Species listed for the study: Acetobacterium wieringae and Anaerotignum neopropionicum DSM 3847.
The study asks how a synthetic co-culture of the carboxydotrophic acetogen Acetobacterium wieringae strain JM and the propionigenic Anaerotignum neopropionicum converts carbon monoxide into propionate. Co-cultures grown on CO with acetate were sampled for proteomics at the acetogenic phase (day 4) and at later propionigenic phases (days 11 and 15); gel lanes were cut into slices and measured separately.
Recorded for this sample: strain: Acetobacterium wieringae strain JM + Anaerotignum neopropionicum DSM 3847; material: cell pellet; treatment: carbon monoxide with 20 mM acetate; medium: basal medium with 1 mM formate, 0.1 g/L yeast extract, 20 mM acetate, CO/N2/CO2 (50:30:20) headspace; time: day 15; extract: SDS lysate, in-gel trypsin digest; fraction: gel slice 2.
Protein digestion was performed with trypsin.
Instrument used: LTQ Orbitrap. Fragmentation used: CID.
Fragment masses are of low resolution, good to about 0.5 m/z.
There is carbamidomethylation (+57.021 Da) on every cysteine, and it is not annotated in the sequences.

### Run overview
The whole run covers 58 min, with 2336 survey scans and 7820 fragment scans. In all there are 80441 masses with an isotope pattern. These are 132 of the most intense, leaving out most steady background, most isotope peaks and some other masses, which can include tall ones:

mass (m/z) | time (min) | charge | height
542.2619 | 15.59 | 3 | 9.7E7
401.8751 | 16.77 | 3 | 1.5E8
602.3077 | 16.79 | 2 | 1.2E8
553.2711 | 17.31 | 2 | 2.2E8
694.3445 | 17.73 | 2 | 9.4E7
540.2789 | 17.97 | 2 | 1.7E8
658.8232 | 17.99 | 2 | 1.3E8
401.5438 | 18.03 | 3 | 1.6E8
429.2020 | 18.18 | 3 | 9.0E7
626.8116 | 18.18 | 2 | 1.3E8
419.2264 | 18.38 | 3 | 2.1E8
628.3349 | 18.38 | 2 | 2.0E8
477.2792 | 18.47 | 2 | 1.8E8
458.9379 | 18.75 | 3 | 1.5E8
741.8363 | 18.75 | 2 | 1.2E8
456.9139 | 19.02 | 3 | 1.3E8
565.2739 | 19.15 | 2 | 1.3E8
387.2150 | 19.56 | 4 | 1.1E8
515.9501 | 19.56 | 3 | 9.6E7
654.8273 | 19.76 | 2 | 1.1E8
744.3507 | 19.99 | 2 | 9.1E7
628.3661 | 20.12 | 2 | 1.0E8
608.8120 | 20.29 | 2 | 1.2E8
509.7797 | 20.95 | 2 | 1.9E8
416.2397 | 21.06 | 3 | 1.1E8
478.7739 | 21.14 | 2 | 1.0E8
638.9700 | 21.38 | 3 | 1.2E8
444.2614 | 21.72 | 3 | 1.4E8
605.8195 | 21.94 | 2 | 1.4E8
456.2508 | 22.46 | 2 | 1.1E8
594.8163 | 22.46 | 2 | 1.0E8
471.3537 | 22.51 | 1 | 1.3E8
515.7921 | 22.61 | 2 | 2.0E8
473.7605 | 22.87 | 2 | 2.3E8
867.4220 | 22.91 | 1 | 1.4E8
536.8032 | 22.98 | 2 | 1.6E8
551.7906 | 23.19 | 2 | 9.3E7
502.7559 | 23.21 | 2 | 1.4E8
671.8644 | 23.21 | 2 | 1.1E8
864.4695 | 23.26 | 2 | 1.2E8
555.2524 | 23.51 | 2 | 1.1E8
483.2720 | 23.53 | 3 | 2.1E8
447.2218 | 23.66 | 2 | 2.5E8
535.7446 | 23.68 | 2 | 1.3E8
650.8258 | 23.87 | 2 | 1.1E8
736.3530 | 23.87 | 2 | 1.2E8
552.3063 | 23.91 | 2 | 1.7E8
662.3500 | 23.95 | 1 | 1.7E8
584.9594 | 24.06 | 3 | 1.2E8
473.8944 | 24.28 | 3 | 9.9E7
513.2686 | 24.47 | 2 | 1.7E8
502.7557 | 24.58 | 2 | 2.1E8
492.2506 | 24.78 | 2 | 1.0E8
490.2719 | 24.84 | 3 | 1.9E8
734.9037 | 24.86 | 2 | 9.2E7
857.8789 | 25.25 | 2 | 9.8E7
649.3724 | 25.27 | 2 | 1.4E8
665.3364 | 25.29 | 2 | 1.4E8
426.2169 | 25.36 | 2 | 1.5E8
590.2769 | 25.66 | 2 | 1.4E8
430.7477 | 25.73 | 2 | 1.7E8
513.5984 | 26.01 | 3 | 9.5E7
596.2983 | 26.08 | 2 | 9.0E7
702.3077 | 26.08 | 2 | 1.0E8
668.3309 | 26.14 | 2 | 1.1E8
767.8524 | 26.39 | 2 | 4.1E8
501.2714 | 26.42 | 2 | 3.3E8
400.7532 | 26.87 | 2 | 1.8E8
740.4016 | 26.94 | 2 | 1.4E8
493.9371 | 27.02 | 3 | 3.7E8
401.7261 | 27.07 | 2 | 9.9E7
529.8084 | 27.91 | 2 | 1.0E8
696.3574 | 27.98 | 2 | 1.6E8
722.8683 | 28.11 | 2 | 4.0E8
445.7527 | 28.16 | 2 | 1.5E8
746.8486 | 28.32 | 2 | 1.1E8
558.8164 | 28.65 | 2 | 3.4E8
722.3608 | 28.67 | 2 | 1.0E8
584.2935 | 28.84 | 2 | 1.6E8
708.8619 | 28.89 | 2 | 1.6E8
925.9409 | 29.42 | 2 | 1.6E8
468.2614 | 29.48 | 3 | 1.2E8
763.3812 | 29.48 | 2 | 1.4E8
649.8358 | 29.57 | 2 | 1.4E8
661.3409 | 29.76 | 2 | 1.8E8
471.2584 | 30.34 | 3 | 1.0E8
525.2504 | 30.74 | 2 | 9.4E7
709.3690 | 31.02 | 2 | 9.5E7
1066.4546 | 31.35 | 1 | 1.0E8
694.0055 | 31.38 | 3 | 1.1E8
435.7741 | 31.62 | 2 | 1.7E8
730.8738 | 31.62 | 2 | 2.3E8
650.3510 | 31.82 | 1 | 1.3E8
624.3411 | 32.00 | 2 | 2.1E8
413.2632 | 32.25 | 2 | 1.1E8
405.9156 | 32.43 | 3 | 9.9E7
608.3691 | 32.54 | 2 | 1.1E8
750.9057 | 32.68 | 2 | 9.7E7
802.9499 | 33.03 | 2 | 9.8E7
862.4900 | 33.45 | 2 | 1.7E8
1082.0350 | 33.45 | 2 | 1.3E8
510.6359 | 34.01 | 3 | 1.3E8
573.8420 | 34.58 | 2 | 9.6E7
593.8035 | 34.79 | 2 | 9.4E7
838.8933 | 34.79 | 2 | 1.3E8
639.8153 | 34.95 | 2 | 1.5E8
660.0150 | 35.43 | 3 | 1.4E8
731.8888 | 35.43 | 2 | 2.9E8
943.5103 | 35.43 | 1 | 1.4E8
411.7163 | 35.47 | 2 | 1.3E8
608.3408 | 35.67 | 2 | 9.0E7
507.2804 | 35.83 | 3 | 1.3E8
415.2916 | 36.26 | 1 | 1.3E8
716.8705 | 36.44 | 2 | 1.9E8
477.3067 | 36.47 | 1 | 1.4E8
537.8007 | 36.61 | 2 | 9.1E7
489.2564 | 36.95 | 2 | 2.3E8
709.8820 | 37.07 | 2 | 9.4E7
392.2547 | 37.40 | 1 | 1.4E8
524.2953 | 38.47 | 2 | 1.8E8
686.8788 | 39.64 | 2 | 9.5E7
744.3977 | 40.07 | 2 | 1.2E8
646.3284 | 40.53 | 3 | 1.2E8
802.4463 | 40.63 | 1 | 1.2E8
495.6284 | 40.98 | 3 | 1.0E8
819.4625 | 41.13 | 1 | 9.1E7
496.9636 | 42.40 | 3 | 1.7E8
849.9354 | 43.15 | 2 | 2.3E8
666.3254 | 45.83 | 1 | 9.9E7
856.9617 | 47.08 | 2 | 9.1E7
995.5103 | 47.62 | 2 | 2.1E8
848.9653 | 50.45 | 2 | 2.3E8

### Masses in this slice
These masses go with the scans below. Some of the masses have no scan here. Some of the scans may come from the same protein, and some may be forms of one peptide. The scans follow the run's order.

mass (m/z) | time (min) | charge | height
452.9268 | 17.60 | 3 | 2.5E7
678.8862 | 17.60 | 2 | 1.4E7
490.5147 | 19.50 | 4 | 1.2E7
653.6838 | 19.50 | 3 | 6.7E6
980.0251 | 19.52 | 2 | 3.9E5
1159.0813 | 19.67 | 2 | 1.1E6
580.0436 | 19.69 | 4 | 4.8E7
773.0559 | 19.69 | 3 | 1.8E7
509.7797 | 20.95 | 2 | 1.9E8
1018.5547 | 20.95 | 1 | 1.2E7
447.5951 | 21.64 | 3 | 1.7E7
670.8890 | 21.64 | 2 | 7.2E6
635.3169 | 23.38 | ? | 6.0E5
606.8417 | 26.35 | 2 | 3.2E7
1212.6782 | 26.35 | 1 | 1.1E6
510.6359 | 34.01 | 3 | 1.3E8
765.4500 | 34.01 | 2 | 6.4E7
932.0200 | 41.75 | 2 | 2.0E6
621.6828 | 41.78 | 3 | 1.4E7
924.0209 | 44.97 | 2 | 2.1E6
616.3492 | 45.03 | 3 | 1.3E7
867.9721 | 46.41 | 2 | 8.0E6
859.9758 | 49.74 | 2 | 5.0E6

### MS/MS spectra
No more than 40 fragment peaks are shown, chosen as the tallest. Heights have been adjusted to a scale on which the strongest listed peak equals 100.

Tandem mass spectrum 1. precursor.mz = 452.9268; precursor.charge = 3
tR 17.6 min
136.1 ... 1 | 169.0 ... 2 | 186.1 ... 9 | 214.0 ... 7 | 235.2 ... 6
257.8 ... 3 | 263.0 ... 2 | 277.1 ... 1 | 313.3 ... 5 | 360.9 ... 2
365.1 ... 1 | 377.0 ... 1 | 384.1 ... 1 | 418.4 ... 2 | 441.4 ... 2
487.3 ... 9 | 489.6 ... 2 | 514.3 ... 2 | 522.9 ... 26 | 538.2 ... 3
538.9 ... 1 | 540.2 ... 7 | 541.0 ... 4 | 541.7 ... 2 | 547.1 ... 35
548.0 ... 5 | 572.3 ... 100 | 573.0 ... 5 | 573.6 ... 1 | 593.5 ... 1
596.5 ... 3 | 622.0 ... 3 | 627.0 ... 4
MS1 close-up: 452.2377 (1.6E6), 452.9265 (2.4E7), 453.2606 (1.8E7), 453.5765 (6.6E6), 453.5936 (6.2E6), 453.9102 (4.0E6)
Assigned peaks: 522.9 y10^2, 572.3 y11^2 +V, 622.0 y12^2 +V, 214.0 b2 +NV, 313.3 b3 +V, 186.1 a2, 487.3 y4 or y9^2
Hits:
1. NVVAGANPM(ox)VLKK	0.99
Source protein: Chaperonin GroEL (groL, A0A1F2PEH1, Acetobacterium wieringae)

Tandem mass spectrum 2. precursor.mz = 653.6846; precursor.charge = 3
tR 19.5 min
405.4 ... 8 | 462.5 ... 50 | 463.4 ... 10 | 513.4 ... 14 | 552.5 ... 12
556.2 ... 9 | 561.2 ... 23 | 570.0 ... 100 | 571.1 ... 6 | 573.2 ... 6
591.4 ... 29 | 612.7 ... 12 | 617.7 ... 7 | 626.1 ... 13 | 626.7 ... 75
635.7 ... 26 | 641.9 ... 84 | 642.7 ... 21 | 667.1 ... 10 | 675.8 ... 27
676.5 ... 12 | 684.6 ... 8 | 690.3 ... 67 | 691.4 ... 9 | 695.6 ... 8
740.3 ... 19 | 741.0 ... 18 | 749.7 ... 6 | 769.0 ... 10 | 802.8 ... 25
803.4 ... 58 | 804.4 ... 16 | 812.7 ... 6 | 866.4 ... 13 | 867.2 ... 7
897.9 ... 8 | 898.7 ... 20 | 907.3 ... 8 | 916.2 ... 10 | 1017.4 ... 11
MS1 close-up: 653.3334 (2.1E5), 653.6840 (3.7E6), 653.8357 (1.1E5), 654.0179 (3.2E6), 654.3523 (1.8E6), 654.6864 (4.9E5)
Assigned peaks: 591.4 y6, 690.3 y7 +V, 803.4 y8 +I, 1017.4 y10 +TI, 695.6 y13^2 +KED, 802.8 y15^2 +VD, 866.4 y16^2 +K, 635.7 b11^2, 749.7 b13^2 +VE, 573.2 y6-H2O, 675.8 b12-H2O^2, 769.0 b14-H2O^2, 897.9 b17-H2O^2, 405.4 y4 or b7-H2O^2, 570.0 b10-H2O^2 or b5, 907.3 b17^2 or y17-H2O^2, 916.2 y17^2 or y9, 691.4 y7+i, 804.4 y8+i
Hits:
1. QVKVDKEDTIIVEGSGNK	0.99
Source protein: Chaperonin GroEL (groL, A0A1F2PEH1, Acetobacterium wieringae)

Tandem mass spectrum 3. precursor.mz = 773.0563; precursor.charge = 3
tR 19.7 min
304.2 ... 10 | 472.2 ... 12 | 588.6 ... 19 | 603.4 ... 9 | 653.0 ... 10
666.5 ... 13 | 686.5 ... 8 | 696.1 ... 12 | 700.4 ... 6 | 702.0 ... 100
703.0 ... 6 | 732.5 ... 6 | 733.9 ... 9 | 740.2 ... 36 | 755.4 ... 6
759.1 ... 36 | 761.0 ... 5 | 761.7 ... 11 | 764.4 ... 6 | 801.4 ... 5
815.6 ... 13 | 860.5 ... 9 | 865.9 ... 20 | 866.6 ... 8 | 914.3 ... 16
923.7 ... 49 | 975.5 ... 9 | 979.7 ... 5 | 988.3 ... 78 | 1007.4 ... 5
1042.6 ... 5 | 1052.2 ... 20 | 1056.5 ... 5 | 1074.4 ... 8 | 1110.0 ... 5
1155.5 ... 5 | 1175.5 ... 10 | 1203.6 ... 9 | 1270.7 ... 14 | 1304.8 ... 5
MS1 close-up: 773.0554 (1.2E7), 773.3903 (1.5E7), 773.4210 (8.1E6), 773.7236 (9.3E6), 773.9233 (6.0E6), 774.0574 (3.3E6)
Assigned peaks: 304.2 y2 +ER, 603.4 y5 +AVE, 732.5 y6 +E, 860.5 y7 +K, 1175.5 y11, 588.6 y11^2, 1304.8 y12 +E, 653.0 y12^2, 759.1 y14^2 +IV, 815.6 y15^2 +I, 865.9 y16^2 +T, 923.7 y17^2 +D, 988.3 y18^2 +E, 1052.2 y19^2 +K, 1110.0 y20^2 +D, 740.2 y20^3, 472.2 b4, 801.4 b7 +DTI, 1007.4 b19^2, 702.0 y19^3 or y13^2, 914.3 b8 or y17-H2O^2
Hits:
1. VDKEDTIIVEGSGNKEAVEER	0.99
Source protein: Chaperonin GroEL (groL, A0A1F2PEH1, Acetobacterium wieringae)

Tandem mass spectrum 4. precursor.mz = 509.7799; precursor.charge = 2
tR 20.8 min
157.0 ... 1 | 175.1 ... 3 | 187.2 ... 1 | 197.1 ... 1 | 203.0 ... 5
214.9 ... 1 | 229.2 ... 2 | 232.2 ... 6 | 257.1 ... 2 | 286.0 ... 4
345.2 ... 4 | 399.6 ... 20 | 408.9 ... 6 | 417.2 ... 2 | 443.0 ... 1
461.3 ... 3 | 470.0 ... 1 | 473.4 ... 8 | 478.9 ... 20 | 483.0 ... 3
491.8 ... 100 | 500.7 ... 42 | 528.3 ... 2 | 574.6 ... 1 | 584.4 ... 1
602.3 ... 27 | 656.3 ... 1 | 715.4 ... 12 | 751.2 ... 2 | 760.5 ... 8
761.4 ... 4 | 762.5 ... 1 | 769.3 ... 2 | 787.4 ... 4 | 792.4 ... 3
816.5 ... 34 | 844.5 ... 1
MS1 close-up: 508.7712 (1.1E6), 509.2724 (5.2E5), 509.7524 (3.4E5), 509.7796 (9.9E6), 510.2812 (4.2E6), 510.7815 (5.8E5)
Assigned peaks: 232.2 y2 +GR, 345.2 y3 +L, 473.4 y4 +Q, 602.3 y5 +E, 715.4 y6 +I, 816.5 y7 +T, 408.9 y7^2, 203.0 b2 +TT, 417.2 b4 +TI, 787.4 b7 +EQL, 844.5 b8 +G, 399.6 y7-H2O^2, 528.3 b5-H2O, 656.3 b6-H2O, 769.3 b7-H2O, 500.7 prec-H2O^2
Hits:
1. TTTIEQLGR	0.99
Source protein: Chaperonin GroEL (groL, A0A1F2PEH1, Acetobacterium wieringae)

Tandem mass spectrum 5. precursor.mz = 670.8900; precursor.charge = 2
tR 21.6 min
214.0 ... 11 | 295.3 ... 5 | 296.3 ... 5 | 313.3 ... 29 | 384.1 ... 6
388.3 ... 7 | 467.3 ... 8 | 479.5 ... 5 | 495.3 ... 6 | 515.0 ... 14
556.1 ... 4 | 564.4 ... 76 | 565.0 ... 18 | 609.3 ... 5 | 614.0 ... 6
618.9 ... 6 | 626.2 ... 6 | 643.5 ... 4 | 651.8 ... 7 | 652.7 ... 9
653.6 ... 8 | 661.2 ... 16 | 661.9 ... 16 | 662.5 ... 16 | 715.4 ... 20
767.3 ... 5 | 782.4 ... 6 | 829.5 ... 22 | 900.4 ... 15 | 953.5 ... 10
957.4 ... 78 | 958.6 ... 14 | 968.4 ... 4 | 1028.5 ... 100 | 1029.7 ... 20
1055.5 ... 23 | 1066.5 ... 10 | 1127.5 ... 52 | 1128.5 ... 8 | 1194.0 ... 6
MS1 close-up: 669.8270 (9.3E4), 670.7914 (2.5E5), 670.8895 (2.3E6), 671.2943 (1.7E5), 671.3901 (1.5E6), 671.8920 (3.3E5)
Compared with scan 1, the neutral mass is about 15.99 Da lighter. The peaks in common include that scan's b2. Shifted by that mass, divided by the ion's charge: that scan's y10^2 to 515.0, y11^2 to 564.4, y12^2 to 614.0.
Assigned peaks: 388.3 y3 +LKK, 715.4 y6 +PMV, 829.5 y7 +N, 900.4 y8 +A, 957.4 y9 +G, 1028.5 y10 +A, 515.0 y10^2, 1127.5 y11 +V, 564.4 y11^2, 614.0 y12^2 +V, 214.0 b2 +NV, 384.1 b4 +VA, 626.2 b7 +GAN, 953.5 b10 +PMV, 1066.5 b11 +L, 495.3 b6-NH3, 609.3 b7-NH3, 661.9 prec-H2O^2, 958.6 y9+i, 1029.7 y10+i, 1128.5 y11+i
Hits:
1. NVVAGANPMVLKK	0.99
Source protein: Chaperonin GroEL (groL, A0A1F2PEH1, Acetobacterium wieringae)

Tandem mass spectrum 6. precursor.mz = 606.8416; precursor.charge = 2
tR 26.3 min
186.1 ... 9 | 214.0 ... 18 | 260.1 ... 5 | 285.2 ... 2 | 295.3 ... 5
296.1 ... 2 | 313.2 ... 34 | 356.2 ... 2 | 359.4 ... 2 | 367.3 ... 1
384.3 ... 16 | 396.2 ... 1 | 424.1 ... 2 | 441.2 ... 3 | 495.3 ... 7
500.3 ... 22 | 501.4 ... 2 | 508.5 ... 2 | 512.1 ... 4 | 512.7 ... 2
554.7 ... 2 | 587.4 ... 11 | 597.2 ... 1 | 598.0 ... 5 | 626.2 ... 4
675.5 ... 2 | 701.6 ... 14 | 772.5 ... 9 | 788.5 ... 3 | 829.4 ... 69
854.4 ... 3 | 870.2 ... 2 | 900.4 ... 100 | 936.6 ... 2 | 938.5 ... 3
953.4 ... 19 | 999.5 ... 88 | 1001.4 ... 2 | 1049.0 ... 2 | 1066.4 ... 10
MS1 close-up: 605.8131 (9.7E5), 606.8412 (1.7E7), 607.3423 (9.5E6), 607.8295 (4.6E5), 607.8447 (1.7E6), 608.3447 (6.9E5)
Relative to scan 5, the neutral mass is about 128.10 Da lighter. The peaks in common include scan 5's b2, b4, b7, b10 and b11. Moved by the same mass: that scan's y3 to 260.1 (y2 here), y6 to 587.4 (y5 here), y7 to 701.6 (y6 here), y8 to 772.5 (y7 here), y9 to 829.4 (y8 here).
Assigned peaks: 260.1 y2 +LK, 587.4 y5 +PMV, 701.6 y6 +N, 772.5 y7 +A, 829.4 y8 +G, 900.4 y9 +A, 999.5 y10 +V, 500.3 y10^2, 214.0 b2 +NV, 313.2 b3 +V, 384.3 b4 +A, 441.2 b5 +G, 512.1 b6 +A, 626.2 b7 +N, 854.4 b9 +PM, 953.4 b10 +V, 1066.4 b11 +L, 295.3 b3-H2O, 424.1 b5-NH3, 495.3 b6-NH3, 186.1 a2, 285.2 a3, 598.0 prec-H2O^2
Hits:
1. NVVAGANPMVLK	0.99
Source protein: Chaperonin GroEL (groL, A0A1F2PEH1, Acetobacterium wieringae)

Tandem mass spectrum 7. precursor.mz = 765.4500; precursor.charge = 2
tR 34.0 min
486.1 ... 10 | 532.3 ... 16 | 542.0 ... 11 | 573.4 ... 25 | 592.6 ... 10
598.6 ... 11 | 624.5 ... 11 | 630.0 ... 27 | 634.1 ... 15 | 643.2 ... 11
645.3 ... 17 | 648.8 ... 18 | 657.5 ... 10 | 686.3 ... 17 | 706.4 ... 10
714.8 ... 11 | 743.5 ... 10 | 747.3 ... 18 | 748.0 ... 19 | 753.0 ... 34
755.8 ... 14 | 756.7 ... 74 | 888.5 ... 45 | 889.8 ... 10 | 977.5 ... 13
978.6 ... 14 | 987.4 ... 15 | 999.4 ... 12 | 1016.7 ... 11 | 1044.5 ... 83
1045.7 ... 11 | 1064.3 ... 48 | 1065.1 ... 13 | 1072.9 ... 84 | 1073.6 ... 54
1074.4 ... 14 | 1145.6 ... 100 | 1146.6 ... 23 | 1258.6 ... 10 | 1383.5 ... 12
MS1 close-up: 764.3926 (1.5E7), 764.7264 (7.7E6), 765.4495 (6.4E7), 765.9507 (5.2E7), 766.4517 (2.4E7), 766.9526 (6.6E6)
Assigned peaks: 532.3 y5, 645.3 y6 +L, 888.5 y8 +DK, 987.4 y9 +V, 1044.5 y10 +G, 1145.6 y11 +T, 573.4 y11^2, 1258.6 y12 +I, 630.0 y12^2, 686.3 y13^2 +L, 486.1 b5, 756.7 prec-H2O^2, 1146.6 y11+i
Hits:
1. ASLITGVDKLANTVK	0.99
Source protein: Chaperonin GroEL (groL, A0A1F2PEH1, Acetobacterium wieringae)

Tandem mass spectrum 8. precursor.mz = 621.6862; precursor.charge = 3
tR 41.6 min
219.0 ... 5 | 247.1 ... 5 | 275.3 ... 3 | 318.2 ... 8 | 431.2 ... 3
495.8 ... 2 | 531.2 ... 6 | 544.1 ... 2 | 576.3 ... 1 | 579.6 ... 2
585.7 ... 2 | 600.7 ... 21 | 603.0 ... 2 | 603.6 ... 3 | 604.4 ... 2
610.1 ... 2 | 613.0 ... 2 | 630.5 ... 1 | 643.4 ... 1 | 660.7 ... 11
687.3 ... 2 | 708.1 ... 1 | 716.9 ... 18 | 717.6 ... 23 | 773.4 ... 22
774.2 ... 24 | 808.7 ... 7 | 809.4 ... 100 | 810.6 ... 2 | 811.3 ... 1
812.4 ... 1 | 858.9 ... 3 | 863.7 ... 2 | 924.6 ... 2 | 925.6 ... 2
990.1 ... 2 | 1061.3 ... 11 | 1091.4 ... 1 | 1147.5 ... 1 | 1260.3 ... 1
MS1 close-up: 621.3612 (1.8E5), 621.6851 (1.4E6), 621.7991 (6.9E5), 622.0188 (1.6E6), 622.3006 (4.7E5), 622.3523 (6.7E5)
Assigned peaks: 275.3 y2 +KK, 717.6 y6, 660.7 y11^2, 716.9 y12^2 +L, 809.4 y14^2 +AI, 247.1 b2 +M(ox)V, 318.2 b3 +A, 431.2 b4 +I, 773.4 b7 +LDN, 219.0 a2
Hits:
1. M(ox)VAILDNPYILITDKK	0.99
Source protein: Chaperonin GroEL (groL, A0A1F2PEH1, Acetobacterium wieringae)

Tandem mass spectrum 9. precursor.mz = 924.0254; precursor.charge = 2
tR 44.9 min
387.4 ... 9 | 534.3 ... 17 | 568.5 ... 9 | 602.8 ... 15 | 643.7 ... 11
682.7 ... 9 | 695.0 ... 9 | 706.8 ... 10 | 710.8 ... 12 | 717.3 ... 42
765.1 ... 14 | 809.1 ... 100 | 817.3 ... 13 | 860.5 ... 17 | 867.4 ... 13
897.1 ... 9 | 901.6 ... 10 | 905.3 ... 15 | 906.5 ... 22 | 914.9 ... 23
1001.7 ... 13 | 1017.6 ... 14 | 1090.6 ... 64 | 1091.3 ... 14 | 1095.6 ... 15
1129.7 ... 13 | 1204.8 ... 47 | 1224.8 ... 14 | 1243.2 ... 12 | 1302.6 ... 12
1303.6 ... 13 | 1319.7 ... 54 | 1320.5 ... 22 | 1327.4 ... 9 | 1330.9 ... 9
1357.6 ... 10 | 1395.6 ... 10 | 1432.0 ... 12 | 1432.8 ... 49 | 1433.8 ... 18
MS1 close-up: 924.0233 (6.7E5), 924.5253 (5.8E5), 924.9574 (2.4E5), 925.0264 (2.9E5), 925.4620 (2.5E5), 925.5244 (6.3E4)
Assigned peaks: 1090.6 y9, 1204.8 y10 +N, 602.8 y10^2, 1319.7 y11 +D, 1432.8 y12 +L, 809.1 y14^2 +AI, 1017.6 b9, 387.4 a4, 717.3 y6 or y12^2, 914.9 prec-H2O^2, 1320.5 y11+i, 1433.8 y12+i
Hits:
1. MVAILDNPYILITDKK	0.99
Source protein: Chaperonin GroEL (groL, A0A1F2PEH1, Acetobacterium wieringae)

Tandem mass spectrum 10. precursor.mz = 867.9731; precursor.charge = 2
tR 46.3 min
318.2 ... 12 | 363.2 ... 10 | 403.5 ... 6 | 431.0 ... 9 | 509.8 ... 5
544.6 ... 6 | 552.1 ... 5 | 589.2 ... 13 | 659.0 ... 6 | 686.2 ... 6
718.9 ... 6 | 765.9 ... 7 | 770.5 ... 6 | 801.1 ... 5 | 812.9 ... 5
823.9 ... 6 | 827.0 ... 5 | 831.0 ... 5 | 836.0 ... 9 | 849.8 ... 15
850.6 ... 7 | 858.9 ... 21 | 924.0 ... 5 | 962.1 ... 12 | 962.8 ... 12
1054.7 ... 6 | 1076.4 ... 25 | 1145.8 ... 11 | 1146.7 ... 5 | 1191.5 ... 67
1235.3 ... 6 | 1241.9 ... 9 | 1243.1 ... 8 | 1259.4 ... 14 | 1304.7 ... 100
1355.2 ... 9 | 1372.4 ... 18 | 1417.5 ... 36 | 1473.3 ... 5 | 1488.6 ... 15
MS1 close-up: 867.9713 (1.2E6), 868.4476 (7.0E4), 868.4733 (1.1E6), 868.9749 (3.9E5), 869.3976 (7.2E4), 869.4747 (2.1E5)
Relative to scan 8, this peptide measures about 128.11 Da lighter. Recurring here: that scan's b3 and b4. Shifted by that mass: that scan's y6 to 589.2 (y5 here).
Assigned peaks: 363.2 y3 +TDK, 589.2 y5 +LI, 962.1 y8 +PYI, 1076.4 y9 +N, 1191.5 y10 +D, 1304.7 y11 +L, 1417.5 y12 +I, 1488.6 y13 +A, 318.2 b3 +M(ox)VA, 431.0 b4 +I, 659.0 b6 +LD, 1259.4 b11, 1372.4 b12 +I, 858.9 prec-H2O^2
Hits:
1. M(ox)VAILDNPYILITDK	0.99
Source protein: Chaperonin GroEL (groL, A0A1F2PEH1, Acetobacterium wieringae)

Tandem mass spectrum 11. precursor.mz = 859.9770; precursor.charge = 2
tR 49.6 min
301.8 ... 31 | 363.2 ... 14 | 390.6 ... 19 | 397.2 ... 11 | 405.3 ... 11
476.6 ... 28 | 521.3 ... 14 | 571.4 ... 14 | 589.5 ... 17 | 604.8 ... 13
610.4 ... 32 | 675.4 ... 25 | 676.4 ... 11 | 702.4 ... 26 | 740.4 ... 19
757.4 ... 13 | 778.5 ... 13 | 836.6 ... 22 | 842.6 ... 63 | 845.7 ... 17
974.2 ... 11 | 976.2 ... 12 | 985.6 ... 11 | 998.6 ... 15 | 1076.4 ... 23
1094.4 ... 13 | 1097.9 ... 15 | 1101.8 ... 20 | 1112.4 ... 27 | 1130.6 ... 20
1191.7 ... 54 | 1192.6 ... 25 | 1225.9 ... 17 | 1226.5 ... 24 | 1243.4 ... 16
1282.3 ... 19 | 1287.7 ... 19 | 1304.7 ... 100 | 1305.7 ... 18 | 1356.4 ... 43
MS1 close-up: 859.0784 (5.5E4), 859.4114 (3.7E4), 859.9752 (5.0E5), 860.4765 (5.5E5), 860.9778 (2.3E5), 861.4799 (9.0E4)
Relative to scan 10, the neutral mass is about 15.99 Da lighter. Recurring here: that scan's y3, y5, y9, y10 and y11. Moved by the same mass: that scan's b3 to 301.8.
Assigned peaks: 363.2 y3 +TDK, 589.5 y5 +LI, 702.4 y6 +I, 1076.4 y9 +NPY, 1191.7 y10 +D, 1304.7 y11 +L, 301.8 b3 +MVA, 757.4 b7, 1130.6 b10 +PYI, 1287.7 y11-NH3, 397.2 b4-H2O, 740.4 b7-NH3, 1226.5 b11-NH3, 1192.6 y10+i, 1305.7 y11+i
Hits:
1. MVAILDNPYILITDK	0.99
Source protein: Chaperonin GroEL (groL, A0A1F2PEH1, Acetobacterium wieringae)

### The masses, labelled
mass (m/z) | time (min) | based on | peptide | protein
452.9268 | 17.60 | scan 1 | NVVAGANPM(ox)VLKK | groL
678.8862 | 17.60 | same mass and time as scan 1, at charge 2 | NVVAGANPM(ox)VLKK | groL
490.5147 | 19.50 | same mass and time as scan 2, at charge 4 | QVKVDKEDTIIVEGSGNK | groL
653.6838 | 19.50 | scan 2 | QVKVDKEDTIIVEGSGNK | groL
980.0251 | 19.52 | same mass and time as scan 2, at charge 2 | QVKVDKEDTIIVEGSGNK | groL
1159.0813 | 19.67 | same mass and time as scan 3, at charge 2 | VDKEDTIIVEGSGNKEAVEER | groL
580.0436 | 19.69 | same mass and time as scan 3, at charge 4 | VDKEDTIIVEGSGNKEAVEER | groL
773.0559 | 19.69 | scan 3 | VDKEDTIIVEGSGNKEAVEER | groL
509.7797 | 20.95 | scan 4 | TTTIEQLGR | groL
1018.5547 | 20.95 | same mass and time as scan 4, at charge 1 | TTTIEQLGR | groL
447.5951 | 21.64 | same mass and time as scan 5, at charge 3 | NVVAGANPMVLKK | groL
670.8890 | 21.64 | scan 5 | NVVAGANPMVLKK | groL
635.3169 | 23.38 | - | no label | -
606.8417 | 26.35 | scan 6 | NVVAGANPMVLK | groL
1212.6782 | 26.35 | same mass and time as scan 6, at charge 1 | NVVAGANPMVLK | groL
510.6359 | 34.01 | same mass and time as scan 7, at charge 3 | ASLITGVDKLANTVK | groL
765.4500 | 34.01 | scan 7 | ASLITGVDKLANTVK | groL
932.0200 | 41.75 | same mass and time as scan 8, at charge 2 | M(ox)VAILDNPYILITDKK | groL
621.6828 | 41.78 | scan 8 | M(ox)VAILDNPYILITDKK | groL
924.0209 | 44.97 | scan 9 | MVAILDNPYILITDKK | groL
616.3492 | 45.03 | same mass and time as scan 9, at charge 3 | MVAILDNPYILITDKK | groL
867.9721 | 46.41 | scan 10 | M(ox)VAILDNPYILITDK | groL
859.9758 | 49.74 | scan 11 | MVAILDNPYILITDK | groL

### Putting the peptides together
- Scans 1, 2, 3, 4, 5, 6, 7, 8, 9, 10 and 11: 8 peptides of Chaperonin GroEL (groL, A0A1F2PEH1, Acetobacterium wieringae). These scans cover residues 13-27, 105-117, 209-224, 309-317 and 320-343 of its 543 residues.